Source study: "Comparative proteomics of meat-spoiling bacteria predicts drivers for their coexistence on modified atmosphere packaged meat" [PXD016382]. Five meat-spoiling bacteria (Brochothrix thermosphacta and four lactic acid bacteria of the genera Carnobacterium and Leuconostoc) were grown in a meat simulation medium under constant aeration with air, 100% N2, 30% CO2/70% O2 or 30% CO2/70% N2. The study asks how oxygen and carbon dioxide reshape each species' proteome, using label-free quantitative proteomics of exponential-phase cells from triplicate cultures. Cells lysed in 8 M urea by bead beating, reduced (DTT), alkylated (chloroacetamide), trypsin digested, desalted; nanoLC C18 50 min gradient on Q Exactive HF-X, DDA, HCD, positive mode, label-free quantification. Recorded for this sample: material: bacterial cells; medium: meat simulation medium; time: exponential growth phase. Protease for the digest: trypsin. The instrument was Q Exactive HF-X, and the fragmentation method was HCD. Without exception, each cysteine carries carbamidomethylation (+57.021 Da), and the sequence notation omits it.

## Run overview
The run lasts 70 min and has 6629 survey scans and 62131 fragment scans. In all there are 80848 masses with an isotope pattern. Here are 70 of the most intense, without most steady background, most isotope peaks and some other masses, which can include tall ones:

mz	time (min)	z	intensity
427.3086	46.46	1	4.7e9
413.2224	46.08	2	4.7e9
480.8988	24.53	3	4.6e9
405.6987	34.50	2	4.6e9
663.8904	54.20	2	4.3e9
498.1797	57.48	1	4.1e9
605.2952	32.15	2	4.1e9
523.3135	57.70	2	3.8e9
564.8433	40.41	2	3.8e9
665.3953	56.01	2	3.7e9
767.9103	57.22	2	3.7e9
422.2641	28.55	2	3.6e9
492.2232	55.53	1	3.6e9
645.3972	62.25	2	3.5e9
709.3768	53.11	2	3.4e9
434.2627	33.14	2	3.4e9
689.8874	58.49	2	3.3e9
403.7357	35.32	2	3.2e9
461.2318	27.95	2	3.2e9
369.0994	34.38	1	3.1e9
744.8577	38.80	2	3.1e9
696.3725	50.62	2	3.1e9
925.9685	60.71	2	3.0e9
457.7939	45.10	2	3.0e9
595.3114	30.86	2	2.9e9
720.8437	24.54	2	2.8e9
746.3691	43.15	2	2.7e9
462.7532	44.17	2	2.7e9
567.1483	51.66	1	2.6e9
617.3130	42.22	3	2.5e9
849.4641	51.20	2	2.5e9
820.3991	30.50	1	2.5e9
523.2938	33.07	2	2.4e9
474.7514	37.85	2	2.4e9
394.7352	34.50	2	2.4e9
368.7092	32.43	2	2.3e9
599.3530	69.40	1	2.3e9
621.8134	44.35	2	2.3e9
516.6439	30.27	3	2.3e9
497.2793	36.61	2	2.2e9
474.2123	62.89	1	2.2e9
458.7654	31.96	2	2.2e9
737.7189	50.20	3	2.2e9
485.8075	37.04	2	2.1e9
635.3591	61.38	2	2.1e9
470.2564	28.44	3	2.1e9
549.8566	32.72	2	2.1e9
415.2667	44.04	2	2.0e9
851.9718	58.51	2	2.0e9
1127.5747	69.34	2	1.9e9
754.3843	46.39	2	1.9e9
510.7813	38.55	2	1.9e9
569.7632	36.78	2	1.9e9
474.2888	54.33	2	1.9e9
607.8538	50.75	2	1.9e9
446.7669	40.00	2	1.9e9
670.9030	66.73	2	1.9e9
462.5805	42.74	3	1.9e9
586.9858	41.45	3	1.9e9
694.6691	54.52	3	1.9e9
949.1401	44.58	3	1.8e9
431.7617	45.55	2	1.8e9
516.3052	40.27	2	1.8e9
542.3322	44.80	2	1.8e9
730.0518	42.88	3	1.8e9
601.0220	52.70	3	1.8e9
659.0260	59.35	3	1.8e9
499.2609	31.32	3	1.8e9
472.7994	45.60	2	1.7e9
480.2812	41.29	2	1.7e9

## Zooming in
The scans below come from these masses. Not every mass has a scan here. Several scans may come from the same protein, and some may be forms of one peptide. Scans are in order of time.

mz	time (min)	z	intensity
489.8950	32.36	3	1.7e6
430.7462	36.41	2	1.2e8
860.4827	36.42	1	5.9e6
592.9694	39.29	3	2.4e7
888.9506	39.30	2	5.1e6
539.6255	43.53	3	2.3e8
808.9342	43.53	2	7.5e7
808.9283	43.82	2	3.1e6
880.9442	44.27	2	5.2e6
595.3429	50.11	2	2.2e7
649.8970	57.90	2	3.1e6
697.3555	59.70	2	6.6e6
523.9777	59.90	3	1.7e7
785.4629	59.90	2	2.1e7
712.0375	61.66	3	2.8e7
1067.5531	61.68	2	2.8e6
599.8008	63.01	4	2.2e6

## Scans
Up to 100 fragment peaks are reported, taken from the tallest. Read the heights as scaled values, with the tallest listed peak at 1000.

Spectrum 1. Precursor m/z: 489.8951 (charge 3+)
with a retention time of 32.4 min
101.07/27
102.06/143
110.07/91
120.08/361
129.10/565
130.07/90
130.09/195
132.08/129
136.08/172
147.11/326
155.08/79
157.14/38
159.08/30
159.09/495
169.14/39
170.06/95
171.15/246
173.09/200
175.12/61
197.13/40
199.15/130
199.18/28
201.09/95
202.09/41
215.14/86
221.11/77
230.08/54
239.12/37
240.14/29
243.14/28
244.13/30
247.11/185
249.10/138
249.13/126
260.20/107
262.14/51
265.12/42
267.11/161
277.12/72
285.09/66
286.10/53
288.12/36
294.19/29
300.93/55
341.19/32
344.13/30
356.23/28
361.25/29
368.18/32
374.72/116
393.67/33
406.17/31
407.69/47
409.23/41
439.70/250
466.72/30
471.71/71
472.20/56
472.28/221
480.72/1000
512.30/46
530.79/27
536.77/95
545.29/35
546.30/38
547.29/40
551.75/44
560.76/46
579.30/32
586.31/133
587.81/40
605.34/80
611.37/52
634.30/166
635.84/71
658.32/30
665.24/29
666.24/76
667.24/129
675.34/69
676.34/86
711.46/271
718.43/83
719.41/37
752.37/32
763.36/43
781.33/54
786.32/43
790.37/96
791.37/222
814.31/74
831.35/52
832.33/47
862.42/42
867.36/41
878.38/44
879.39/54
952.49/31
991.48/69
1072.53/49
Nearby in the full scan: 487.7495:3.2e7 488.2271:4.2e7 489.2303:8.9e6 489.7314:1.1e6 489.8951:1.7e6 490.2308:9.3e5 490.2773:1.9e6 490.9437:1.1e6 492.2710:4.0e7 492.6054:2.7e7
Match: AEFEEVEKDEDK - 0.98
Ion assignments: y1-H2O (129.10) | imm F (120.08) | y1 (147.11) | a2 (173.09) | y1-NH3 (130.09) | y10++ (634.30) | imm E (102.06) | b2 (201.09) | y8 (991.48) | y2 (262.14) | y9++ (560.76) | y9-H2O++ (551.75) | y6 (763.36) | y7 (862.42) | y2-H2O (244.13)

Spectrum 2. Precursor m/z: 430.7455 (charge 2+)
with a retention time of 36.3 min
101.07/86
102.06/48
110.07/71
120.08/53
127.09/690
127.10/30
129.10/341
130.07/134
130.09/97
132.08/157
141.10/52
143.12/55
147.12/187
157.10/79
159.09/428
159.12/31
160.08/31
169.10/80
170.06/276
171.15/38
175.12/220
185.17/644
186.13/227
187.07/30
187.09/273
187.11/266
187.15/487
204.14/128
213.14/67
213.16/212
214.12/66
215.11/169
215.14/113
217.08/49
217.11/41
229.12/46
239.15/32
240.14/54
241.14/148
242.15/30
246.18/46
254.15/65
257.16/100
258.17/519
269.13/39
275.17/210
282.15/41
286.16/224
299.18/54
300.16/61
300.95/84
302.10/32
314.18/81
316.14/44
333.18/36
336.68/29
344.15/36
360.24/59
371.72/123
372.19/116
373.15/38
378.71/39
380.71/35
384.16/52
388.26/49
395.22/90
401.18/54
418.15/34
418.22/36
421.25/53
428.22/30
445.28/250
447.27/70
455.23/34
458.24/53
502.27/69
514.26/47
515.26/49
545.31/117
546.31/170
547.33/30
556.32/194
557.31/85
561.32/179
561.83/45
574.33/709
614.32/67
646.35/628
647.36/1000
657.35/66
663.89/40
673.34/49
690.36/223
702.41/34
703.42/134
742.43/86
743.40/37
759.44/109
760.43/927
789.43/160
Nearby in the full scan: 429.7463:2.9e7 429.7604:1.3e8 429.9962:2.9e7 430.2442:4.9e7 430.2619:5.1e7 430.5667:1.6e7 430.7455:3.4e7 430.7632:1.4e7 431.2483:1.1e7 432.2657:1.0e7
Match: VWEGIQK isolated at M+1 - 0.90
Ion assignments: y5 (574.33) | a2 (258.17) | imm W (159.09) | y1-H2O (129.10) | y4 (445.28) | b2 (286.16) | y2 (275.17) | y5-H2O (556.32) | y1 (147.12) | y6-NH3++ (372.19) | y2-H2O (257.16) | y1-NH3 (130.09) | imm Q (101.07) | y5-NH3 (557.31) | y3 (388.26) | imm E (102.06) | y6++ (380.71)

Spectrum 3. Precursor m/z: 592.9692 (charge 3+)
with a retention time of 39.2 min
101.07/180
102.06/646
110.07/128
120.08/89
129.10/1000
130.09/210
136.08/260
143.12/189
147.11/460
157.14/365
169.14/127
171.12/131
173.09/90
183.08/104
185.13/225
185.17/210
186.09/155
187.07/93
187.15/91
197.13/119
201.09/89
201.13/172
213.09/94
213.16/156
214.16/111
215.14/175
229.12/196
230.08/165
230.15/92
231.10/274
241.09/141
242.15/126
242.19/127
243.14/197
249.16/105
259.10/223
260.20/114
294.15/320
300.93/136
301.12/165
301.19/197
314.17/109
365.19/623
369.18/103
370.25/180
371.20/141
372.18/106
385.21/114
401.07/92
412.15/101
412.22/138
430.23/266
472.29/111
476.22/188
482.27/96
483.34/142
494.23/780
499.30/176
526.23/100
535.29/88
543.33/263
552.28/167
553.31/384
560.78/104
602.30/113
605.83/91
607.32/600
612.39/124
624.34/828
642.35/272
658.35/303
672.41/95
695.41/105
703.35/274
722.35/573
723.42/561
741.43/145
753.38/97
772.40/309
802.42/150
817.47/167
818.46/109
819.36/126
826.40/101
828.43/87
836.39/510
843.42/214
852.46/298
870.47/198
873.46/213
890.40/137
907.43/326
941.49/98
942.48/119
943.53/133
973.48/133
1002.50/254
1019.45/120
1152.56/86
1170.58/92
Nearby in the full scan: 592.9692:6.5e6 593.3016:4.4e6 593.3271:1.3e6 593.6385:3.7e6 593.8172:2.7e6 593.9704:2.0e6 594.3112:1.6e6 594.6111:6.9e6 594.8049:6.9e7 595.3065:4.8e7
Match: EELKAAVEANDLEAM(+15.99)K - 0.99
Ion assignments: y1-H2O (129.10) | b6-H2O (624.34) | y4 (494.23) | a1 (102.06) | y3 (365.19) | y5 (607.32) | y6 (722.35) | y7 (836.39) | y1 (147.11) | b5-H2O (553.31) | y8 (907.43) | y2 (294.15) | y7-CH4SO (772.40) | y6-CH4SO (658.35) | b8-H2O (852.46) | a2 (231.10) | b6 (642.35) | y4-CH4SO (430.23) | b2 (259.10) | y1-NH3 (130.09) | b8 (870.47) | internal EL (243.14) | y3-CH4SO (301.19) | internal VE (229.12) | internal AV-CO (143.12) | y4-H2O (476.22) | internal KAAV (370.25) | internal EL-CO (215.14) | internal VE-CO (201.13) | internal ND (230.08) | internal AND (301.12) | internal AN (186.09) | b7 (741.43) | b2-H2O (241.09) | internal AAVE (371.20) | y8-NH3 (890.40) | internal AV (171.12) | internal LK (242.19) | y7-NH3 (819.36) | internal AAV (242.15) | y9-NH3 (1019.45) | internal LEA (314.17) | b3 (372.18) | internal EA-H2O (183.08) | b4-H2O (482.27) | b11 (1170.58) | y2-CH4SO (230.15) | internal EA-CO (173.09) | internal EA (201.09) | b11-H2O (1152.56)

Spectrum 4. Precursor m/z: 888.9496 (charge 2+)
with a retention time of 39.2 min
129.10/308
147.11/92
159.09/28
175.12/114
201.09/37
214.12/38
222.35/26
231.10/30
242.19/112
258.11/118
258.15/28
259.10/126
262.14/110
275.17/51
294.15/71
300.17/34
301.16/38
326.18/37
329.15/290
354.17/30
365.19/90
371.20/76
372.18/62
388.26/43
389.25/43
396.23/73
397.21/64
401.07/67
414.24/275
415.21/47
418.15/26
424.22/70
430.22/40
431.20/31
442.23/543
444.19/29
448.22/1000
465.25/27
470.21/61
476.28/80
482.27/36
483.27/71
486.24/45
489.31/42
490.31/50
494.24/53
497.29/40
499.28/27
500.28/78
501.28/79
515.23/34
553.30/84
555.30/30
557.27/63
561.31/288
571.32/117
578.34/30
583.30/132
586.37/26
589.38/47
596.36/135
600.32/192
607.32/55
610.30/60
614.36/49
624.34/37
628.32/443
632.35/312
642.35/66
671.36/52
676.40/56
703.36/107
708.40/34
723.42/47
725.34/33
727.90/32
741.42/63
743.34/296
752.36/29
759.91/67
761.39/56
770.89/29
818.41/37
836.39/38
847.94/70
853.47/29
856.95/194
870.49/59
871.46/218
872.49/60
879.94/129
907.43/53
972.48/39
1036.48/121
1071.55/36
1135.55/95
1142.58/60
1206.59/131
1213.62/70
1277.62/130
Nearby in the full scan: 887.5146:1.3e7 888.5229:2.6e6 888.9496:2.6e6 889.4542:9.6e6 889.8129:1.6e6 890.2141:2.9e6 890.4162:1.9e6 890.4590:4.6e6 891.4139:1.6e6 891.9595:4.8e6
The same neutral mass as scan 3, in a different charge state and at about the same time. Recurring here: that scan's b7, y1, y2, y3, y4, y5, y7 and y8.
Match: EELKAAVEANDLEAM(+15.99)K - 0.99
Ion assignments: y1-H2O (129.10) | precursor-CH4SO++ (856.95) | y11 (1206.59) | y12 (1277.62) | precursor-H2O++ (879.94) | b2 (259.10) | y9 (1036.48) | b5 (571.32) | y13++ (703.36) | y10 (1135.55) | y1 (147.11) | y3 (365.19) | b5-H2O (553.30) | b4 (500.28) | internal AAVE (371.20) | y2 (294.15) | y12-CH4SO (1213.62) | y14++ (759.91) | b6 (642.35) | b7 (741.42) | b3 (372.18) | y11-CH4SO (1142.58) | y5 (607.32) | y8 (907.43) | y4 (494.24) | y13-CH4SO++ (671.36) | b7-H2O (723.42) | y7 (836.39) | b6-H2O (624.34) | b4-H2O (482.27) | y10-CH4SO (1071.55) | y14-CH4SO++ (727.90) | b3-H2O (354.17) | a2 (231.10)

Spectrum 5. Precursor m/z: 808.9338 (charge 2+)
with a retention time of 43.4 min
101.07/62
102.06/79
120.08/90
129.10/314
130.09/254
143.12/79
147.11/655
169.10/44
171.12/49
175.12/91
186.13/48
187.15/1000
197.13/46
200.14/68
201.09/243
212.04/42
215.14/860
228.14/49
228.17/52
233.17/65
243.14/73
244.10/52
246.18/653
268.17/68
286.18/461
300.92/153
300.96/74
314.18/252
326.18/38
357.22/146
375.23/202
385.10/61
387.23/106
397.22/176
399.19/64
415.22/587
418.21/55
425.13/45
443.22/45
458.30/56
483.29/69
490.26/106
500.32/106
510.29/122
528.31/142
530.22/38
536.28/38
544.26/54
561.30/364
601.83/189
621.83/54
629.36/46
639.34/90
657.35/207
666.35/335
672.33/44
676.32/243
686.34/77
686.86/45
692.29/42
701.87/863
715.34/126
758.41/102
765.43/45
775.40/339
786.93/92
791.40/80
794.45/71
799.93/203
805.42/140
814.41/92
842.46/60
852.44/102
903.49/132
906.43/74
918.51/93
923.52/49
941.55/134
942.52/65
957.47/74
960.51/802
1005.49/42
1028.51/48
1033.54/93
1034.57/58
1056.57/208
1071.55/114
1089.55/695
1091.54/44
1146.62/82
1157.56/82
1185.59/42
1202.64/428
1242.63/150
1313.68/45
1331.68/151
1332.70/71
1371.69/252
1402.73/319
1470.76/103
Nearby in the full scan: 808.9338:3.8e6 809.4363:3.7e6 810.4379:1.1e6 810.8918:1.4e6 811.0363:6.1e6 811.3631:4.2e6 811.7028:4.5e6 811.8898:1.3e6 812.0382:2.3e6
Match: TLAELEGKVDADEVK - 0.99
Ion assignments: a2 (187.15) | y13++ (701.87) | b2 (215.14) | y9 (960.51) | y10 (1089.55) | y1 (147.11) | y2 (246.18) | b4 (415.22) | b3 (286.18) | y11 (1202.64) | y5 (561.30) | y7 (775.40) | y12++ (666.35) | y13 (1402.73) | y1-H2O (129.10) | y1-NH3 (130.09) | b13 (1371.69) | internal LAE (314.18) | internal AE (201.09) | y6 (676.32) | b10 (1056.57) | b6 (657.35) | precursor-H2O++ (799.93) | y3 (375.23) | y11++ (601.83) | b4-H2O (397.22) | y12 (1331.68) | b12 (1242.63) | y3-H2O (357.22) | b5 (528.31) | b9 (941.55) | y8 (903.49) | y10-H2O (1071.55) | a4 (387.23) | a5 (500.32) | y4 (490.26) | b14 (1470.76) | y14++ (758.41) | b6-H2O (639.34) | imm E (102.06) | b13++ (686.34) | internal EL (243.14) | b3-H2O (268.17) | b12++ (621.83) | y5-NH3 (544.26) | y2-H2O (228.17) | b9-H2O (923.52) | internal GK (186.13) | a6 (629.36) | b2-H2O (197.13) | internal AELE (443.22) | y12-H2O (1313.68) | y10-H2O++ (536.28)

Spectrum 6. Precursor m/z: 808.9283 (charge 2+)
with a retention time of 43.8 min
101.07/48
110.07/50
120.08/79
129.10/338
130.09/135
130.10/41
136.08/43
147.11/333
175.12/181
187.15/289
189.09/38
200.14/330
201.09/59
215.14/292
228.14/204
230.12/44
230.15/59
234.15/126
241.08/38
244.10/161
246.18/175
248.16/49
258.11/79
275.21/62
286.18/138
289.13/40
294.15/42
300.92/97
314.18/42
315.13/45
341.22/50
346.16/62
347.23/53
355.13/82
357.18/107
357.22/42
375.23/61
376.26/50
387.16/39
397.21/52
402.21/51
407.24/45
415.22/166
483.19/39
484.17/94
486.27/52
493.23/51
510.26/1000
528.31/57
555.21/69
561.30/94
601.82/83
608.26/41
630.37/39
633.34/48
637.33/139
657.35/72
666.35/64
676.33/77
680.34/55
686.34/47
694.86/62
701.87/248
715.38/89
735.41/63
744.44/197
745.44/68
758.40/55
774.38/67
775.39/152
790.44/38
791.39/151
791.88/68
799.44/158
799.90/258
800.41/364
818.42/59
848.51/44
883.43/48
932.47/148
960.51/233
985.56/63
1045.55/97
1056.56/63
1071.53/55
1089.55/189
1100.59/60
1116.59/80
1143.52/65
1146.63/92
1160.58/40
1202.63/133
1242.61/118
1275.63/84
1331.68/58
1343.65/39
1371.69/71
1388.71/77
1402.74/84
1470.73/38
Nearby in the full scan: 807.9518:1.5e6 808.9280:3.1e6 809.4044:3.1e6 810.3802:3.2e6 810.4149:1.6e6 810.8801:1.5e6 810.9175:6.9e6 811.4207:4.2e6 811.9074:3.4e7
The same precursor as scan 5 and at about the same time. Shared peaks include scan 5's y10, y11, y11++, y12, y12++, y13, y13++ and y14++.
Match: TLAELEGKVDADEVK - 0.90
Ion assignments: precursor-NH3++ (800.41) | y1-H2O (129.10) | y1 (147.11) | b2 (215.14) | a2 (187.15) | y13++ (701.87) | y9 (960.51) | y10 (1089.55) | y2 (246.18) | b4 (415.22) | y7 (775.39) | b3 (286.18) | y1-NH3 (130.09) | y11 (1202.63) | y5 (561.30) | y13 (1402.74) | y11++ (601.82) | y6 (676.33) | b6 (657.35) | b13 (1371.69) | y12++ (666.35) | b10 (1056.56) | y3 (375.23) | y12 (1331.68) | b5 (528.31) | y14++ (758.40) | y10-H2O (1071.53) | b4-H2O (397.21) | b13++ (686.34) | internal LAE (314.18) | y3-H2O (357.22) | b14 (1470.73)
Apparently also in the isolation window: NILDNTGIHPETYK, 2+, precursor 807.92. Ions: b2 (228.14) | b3 (341.22) | y5 (637.33) | y6 (774.38) | y9 (1045.55)

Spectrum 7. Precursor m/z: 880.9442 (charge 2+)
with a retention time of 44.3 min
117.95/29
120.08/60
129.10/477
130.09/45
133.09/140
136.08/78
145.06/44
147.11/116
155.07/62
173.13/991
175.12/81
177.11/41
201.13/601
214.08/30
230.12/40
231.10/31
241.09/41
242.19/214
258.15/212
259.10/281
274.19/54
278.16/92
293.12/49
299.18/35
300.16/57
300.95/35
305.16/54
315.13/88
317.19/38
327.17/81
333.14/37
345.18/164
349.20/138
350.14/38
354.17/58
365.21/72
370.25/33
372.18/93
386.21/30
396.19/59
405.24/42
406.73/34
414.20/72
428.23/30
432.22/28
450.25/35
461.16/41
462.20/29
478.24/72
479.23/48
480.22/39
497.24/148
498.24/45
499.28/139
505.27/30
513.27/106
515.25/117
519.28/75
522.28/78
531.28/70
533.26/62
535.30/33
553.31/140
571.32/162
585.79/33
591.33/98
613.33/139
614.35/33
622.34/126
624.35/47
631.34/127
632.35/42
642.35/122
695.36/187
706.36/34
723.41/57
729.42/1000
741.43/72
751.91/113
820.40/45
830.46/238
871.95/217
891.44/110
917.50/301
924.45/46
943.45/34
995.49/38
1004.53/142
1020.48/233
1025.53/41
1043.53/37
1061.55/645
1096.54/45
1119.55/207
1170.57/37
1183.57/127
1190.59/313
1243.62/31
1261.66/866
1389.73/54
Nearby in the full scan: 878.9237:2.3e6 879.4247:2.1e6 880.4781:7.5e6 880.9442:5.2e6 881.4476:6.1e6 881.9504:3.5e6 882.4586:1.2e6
Against scan 4, the neutral mass is about 16.01 Da lighter. Shared peaks include scan 4's b2, b3, b5, b6, b7 and y1. Moved by the same mass: scan 4's y5 to 591.33, y7 to 820.40, y9 to 1020.48, y10 to 1119.55, y11 to 1190.59.
Match: EELKAAVEANDLEAMK - 0.90
Ion assignments: y1-H2O (129.10) | y11 (1190.59) | b2 (259.10) | y9 (1020.48) | precursor-H2O++ (871.95) | y10 (1119.55) | y13++ (695.36) | b5 (571.32) | b5-H2O (553.31) | y3 (349.20) | b6 (642.35) | y1 (147.11) | y14++ (751.91) | y8 (891.44) | y5 (591.33) | b3 (372.18) | y2 (278.16) | internal EAN (315.13) | b10-H2O++ (519.28) | b7 (741.43) | y4 (478.24) | internal VEAN (414.20) | b3-H2O (354.17) | b7-H2O (723.41) | internal AVE (300.16) | y13 (1389.73) | b6-H2O (624.35) | y1-NH3 (130.09) | y7 (820.40) | b2-H2O (241.09) | b11 (1170.57) | y6 (706.36) | b11++ (585.79) | internal KAAV (370.25) | y12-H2O (1243.62) | a2 (231.10)

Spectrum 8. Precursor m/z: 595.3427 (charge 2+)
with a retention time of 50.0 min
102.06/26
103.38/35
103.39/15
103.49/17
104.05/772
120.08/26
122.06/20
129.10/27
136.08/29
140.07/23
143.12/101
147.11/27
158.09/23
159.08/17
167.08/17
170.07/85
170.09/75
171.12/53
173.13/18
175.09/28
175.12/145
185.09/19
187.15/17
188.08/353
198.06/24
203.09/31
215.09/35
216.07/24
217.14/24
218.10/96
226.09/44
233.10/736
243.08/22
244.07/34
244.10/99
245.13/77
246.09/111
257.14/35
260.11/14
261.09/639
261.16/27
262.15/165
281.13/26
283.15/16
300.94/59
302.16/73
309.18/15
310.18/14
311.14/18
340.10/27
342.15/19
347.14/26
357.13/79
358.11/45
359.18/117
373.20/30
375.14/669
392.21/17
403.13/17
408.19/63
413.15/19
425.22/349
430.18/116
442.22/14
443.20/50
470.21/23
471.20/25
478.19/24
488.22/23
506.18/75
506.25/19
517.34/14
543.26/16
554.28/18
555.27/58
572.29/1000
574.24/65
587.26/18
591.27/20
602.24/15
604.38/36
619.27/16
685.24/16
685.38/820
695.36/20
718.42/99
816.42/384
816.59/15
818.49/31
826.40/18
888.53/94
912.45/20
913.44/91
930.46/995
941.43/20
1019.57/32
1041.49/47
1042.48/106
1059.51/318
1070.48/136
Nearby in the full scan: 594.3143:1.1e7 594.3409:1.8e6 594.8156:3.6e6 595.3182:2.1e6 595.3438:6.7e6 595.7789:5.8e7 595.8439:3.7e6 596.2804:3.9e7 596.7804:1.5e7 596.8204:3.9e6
Match: no peptide assigned

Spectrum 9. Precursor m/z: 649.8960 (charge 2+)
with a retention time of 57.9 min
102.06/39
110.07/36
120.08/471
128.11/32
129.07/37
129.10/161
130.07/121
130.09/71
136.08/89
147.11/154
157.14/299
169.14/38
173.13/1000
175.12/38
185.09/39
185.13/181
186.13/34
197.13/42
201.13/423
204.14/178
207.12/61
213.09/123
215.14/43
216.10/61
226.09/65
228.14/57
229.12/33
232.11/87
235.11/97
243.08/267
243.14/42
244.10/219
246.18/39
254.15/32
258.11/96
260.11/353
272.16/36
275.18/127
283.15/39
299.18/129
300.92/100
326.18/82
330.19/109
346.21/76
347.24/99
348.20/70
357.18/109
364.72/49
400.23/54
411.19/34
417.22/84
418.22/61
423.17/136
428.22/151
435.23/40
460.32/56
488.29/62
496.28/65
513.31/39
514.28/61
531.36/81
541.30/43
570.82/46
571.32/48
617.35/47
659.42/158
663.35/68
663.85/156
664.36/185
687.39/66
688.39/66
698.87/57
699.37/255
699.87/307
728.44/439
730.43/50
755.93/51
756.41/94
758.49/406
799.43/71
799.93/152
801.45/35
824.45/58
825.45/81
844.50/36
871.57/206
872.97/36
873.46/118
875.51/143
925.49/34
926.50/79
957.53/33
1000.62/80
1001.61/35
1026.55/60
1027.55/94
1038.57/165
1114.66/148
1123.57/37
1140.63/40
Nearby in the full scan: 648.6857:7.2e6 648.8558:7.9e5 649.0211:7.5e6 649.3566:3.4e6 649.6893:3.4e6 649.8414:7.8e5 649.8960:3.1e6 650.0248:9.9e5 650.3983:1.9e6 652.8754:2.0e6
Match: ALNEIVQALTVK - 0.99
Ion assignments: y7 (758.49) | a2 (157.14) | y8 (871.57) | b2 (185.13) | y1-H2O (129.10) | y6 (659.42) | y1 (147.11) | b4 (428.22) | y10 (1114.66) | b3 (299.18) | y3 (347.24) | y5 (531.36) | y9 (1000.62) | y1-NH3 (130.09) | y4 (460.32) | a4 (400.23) | b5 (541.30) | y2 (246.18) | a5 (513.31) | imm E (102.06) | b4-NH3 (411.19)

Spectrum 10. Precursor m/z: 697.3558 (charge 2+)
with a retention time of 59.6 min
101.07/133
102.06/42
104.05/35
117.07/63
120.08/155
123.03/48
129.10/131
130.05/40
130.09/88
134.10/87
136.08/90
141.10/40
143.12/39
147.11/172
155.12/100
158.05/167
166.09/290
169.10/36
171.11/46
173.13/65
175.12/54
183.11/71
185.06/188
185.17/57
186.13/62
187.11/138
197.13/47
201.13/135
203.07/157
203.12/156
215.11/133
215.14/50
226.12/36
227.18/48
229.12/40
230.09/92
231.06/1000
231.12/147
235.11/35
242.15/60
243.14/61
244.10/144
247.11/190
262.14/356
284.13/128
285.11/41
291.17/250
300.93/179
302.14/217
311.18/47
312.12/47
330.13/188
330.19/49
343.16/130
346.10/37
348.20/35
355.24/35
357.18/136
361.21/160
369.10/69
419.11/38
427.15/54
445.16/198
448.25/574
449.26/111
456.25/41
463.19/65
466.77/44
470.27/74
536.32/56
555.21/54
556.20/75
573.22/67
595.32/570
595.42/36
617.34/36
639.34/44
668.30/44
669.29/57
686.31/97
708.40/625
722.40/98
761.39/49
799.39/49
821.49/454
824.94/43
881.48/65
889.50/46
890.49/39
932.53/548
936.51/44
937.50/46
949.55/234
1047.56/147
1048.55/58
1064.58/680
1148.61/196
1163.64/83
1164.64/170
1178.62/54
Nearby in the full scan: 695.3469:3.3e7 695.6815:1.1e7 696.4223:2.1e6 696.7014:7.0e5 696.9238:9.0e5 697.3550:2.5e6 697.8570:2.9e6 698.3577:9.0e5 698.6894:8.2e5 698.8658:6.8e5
Match: N(+0.98)DVDQLLFSVDK - 0.98
Ion assignments: b2 (231.06) | y9 (1064.58) | y6 (708.40) | y4 (448.25) | y5 (595.32) | y7 (821.49) | y2 (262.14) | y8 (949.55) | a3 (302.14) | b4 (445.16) | b3 (330.13) | y1 (147.11) | y3 (361.21) | a2 (203.07) | imm F (120.08) | internal DQ (244.10) | internal SV (187.11) | internal DQL (357.18) | internal DV (215.11) | imm Q (101.07) | y1-H2O (129.10) | internal VDQ (343.16) | b6 (686.31) | y1-NH3 (130.09) | y10 (1163.64) | b5-NH3 (556.20) | internal DQLL (470.27) | b5 (573.22) | internal QL (242.15) | b6-NH3 (669.29) | b5-H2O (555.21) | b4-H2O (427.15) | internal LFS-H2O (330.19) | b7 (799.39) | internal LL (227.18) | b3-H2O (312.12) | b6-H2O (668.30) | internal VDQL (456.25) | internal SV-H2O (169.10) | internal QLL (355.24) | internal FS (235.11) | internal LFS (348.20)

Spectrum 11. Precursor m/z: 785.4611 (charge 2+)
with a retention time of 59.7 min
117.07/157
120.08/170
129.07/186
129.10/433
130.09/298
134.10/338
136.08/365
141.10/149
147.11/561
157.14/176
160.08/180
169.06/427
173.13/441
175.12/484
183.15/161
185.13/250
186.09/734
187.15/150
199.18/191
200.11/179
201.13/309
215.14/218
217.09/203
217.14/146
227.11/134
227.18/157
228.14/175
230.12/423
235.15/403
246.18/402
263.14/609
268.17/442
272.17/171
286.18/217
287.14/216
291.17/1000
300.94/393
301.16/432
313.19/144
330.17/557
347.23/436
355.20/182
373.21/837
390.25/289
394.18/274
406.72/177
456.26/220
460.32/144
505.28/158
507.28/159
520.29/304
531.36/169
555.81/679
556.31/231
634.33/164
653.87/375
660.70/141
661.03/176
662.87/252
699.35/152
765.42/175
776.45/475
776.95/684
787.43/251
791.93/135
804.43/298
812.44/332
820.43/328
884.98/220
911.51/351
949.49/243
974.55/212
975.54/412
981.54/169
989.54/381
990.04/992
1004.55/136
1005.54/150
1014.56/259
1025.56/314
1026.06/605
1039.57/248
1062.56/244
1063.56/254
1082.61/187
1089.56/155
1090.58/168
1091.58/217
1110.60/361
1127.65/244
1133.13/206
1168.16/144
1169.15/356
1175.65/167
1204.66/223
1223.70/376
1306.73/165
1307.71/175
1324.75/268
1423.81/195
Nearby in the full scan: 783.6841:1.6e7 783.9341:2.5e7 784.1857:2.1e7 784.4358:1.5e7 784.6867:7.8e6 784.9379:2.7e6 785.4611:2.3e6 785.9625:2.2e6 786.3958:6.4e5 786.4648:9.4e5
Compared with scan 9, the neutral mass is about 271.13 Da heavier. Recurring here: scan 9's y1, y2, y3, y4 and y5. Shifted by that mass: scan 9's b2 to 456.26 (b4 here), b4 to 699.35 (b6 here), b5 to 812.44 (b7 here).
Match: RDALNEIVQALTVK - 0.99
Ion assignments: precursor-NH3++ (776.95) | b10++ (555.81) | y1 (147.11) | precursor-H2O++ (776.45) | internal ALT-H2O (268.17) | y3 (347.23) | y1-H2O (129.10) | y2 (246.18) | b11 (1223.70) | b12-H2O++ (653.87) | b10 (1110.60) | b8 (911.51) | b7 (812.44) | b9++ (520.29) | y1-NH3 (130.09) | b12 (1324.75) | b12++ (662.87) | b9 (1039.57) | b4 (456.26) | internal ALT (286.18) | b13 (1423.81) | a10 (1082.61) | b7++ (406.72) | b12-NH3 (1307.71) | y5 (531.36) | b12-H2O (1306.73) | b6 (699.35) | y4 (460.32) | internal QAL (313.19)
Apparently also in the isolation window: VYMLIEPDLSFNK, 2+, precursor 784.92. Ions: b2 (263.14) | b3 (394.18) | y7 (820.43) | y9 (1062.56) | y10 (1175.65)

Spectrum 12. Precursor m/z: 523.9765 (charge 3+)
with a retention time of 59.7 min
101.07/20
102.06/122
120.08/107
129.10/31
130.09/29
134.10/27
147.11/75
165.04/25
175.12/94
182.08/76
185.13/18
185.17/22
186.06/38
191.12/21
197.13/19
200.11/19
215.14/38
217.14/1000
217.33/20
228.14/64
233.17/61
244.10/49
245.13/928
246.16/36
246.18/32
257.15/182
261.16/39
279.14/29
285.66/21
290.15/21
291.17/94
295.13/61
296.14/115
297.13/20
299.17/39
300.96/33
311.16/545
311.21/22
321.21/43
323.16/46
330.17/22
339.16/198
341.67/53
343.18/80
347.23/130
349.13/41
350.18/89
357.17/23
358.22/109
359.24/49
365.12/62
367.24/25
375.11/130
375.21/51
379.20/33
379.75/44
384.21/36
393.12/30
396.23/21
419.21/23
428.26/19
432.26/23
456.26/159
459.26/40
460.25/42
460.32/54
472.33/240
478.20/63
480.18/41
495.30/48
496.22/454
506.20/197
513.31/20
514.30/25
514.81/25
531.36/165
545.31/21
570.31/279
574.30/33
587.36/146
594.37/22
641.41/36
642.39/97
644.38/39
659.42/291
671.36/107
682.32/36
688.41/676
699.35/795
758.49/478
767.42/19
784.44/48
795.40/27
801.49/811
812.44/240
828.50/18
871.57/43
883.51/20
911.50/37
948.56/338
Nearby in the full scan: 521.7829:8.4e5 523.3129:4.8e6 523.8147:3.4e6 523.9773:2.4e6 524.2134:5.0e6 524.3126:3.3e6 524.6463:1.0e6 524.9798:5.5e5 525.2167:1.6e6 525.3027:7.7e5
The same neutral mass as scan 11, at another charge and at about the same time. Shared peaks include scan 11's b6, b7, b8, y1, y2, y3, y4 and y5.
Match: RDALNEIVQALTVK - 0.99
Ion assignments: b6 (699.35) | y7 (758.49) | y6 (659.42) | b5 (570.31) | b7 (812.44) | y5 (531.36) | b4 (456.26) | y3 (347.23) | imm E (102.06) | a6 (671.36) | y6-NH3 (642.39) | b6++ (350.18) | b3 (343.18) | y1 (147.11) | y4 (460.32) | b6-NH3++ (341.67) | a7 (784.44) | y7++ (379.75) | y6-H2O++ (321.21) | y8 (871.57) | internal ALN (299.17) | b8 (911.50) | b6-NH3 (682.32) | y6-H2O (641.41) | y2 (246.18) | y1-H2O (129.10) | y1-NH3 (130.09) | b7-NH3 (795.40) | b5++ (285.66) | a8 (883.51) | imm Q (101.07)
Apparently also in the isolation window: PFITDILAR, 2+, precursor 523.31. Ions: y1 (175.12) | b2 (245.13) | y2 (246.16) | b3 (358.22) | y3 (359.24) | b4 (459.26) | y4 (472.33) | b5 (574.30) | y5 (587.36) | y6 (688.41) | y7 (801.49) | y8 (948.56)

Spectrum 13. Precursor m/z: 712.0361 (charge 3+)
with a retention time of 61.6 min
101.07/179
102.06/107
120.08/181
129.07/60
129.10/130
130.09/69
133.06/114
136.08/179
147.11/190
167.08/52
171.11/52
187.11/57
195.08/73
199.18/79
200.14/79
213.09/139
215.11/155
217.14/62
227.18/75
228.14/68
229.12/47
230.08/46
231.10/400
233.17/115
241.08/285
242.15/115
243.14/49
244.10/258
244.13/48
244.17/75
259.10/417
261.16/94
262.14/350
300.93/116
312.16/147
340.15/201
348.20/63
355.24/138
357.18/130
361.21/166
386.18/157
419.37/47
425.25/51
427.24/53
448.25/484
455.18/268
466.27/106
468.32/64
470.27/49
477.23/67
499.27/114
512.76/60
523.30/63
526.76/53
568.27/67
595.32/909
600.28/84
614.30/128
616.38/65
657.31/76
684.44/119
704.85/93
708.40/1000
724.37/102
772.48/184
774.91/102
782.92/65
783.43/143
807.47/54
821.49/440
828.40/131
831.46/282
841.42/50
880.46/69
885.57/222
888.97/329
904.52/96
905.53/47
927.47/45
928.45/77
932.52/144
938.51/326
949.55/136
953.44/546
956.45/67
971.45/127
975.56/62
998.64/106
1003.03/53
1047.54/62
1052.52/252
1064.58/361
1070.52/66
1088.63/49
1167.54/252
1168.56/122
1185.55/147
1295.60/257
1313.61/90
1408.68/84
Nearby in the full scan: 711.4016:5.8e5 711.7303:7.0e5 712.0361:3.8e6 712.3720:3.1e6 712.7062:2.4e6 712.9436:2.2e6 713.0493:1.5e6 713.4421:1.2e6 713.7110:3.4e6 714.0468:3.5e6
Relative to scan 10, this peptide measures about 740.39 Da heavier. The peaks in common include that scan's y2, y3, y4, y5, y6, y7, y8 and y9. Moved by the same mass: scan 10's b2 to 971.45 (b8 here), b3 to 1070.52 (b9 here), b4 to 1185.55 (b10 here), b5 to 1313.61 (b11 here).
Match: EEVDLRNDVDQLLFSVDK - 0.99
Ion assignments: y6 (708.40) | y5 (595.32) | b8-H2O (953.44) | y4 (448.25) | y7 (821.49) | b2 (259.10) | a2 (231.10) | y9 (1064.58) | y2 (262.14) | y15++ (888.97) | y16++ (938.51) | b2-H2O (241.08) | y14++ (831.46) | b4-H2O (455.18) | internal DQ (244.10) | b11-H2O (1295.60) | b9-H2O (1052.52) | b10-H2O (1167.54) | b3-H2O (340.15) | y1 (147.11) | imm F (120.08) | imm Q (101.07) | y3 (361.21) | internal RND (386.18) | internal VD (215.11) | b10 (1185.55) | y8-NH3 (932.52) | internal QLL (355.24) | y8 (949.55) | y1-H2O (129.10) | internal DQL (357.18) | b8 (971.45) | internal LF-CO (233.17) | internal DLRN (499.27) | a1 (102.06) | y8-H2O++ (466.27) | b6-H2O (724.37) | y13++ (774.91) | internal LF (261.16) | b12-H2O++ (704.85) | b11 (1313.61) | b12-H2O (1408.68) | internal LL-CO (199.18) | b11++ (657.31) | internal LL (227.18) | y15-NH3++ (880.46) | y1-NH3 (130.09) | b5-H2O (568.27) | b8-H2O++ (477.23) | b9 (1070.52) | internal LFS (348.20) | y9-NH3 (1047.54) | internal SV (187.11) | b9-H2O++ (526.76) | y17++ (1003.03) | internal DQLL (470.27) | y2-H2O (244.13) | internal EV (229.12) | internal ND (230.08)
Apparently also in the isolation window: LGANAILGVSIAVAR, 2+, precursor 712.94. Ions: b2 (171.11) | b3 (242.15) | b5 (427.24) | y6 (616.38) | y8 (772.48) | y10 (998.64)

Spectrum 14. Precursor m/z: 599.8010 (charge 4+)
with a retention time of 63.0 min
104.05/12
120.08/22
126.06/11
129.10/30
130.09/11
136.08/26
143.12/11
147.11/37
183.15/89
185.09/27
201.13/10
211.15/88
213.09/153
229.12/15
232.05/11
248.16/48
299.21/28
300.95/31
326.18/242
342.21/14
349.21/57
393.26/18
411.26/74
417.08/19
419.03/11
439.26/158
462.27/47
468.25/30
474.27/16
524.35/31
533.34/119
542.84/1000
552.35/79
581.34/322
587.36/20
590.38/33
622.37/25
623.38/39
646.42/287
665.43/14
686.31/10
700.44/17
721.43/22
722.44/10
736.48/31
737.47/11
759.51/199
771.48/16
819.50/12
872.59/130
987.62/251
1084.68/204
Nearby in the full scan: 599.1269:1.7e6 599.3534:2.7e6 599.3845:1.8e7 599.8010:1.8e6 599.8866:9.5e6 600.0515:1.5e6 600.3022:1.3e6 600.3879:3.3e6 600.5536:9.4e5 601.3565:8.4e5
Match: no peptide assigned

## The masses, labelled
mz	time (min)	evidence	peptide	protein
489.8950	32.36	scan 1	AEFEEVEKDEDK	dnaK
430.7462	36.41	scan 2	VWEGIQK isolated at M+1	-
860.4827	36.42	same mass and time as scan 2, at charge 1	VWEGIQK isolated at M+1	-
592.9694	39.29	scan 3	EELKAAVEANDLEAM(+15.99)K	dnaK
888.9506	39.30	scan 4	EELKAAVEANDLEAM(+15.99)K	dnaK
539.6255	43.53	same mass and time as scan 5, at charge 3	TLAELEGKVDADEVK	dnaK
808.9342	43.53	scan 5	TLAELEGKVDADEVK	dnaK
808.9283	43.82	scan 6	TLAELEGKVDADEVK	dnaK
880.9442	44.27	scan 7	EELKAAVEANDLEAMK	dnaK
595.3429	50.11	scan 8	not assigned	-
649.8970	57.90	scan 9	ALNEIVQALTVK	dnaK
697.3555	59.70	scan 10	N(+0.98)DVDQLLFSVDK	dnaK
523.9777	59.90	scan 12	RDALNEIVQALTVK	dnaK
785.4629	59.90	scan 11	RDALNEIVQALTVK	dnaK
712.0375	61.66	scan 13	EEVDLRNDVDQLLFSVDK	dnaK
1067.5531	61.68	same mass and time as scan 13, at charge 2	EEVDLRNDVDQLLFSVDK	dnaK
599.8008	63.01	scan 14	not assigned	-

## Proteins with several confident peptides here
- Scans 1, 3, 4, 5, 6, 7, 9, 10, 11, 12 and 13: 7 peptides of Chaperone protein DnaK (dnaK, A0AAW9JWT8). These scans cover residues 502-534, 541-556, 559-572 and 599-610 of its 610 residues.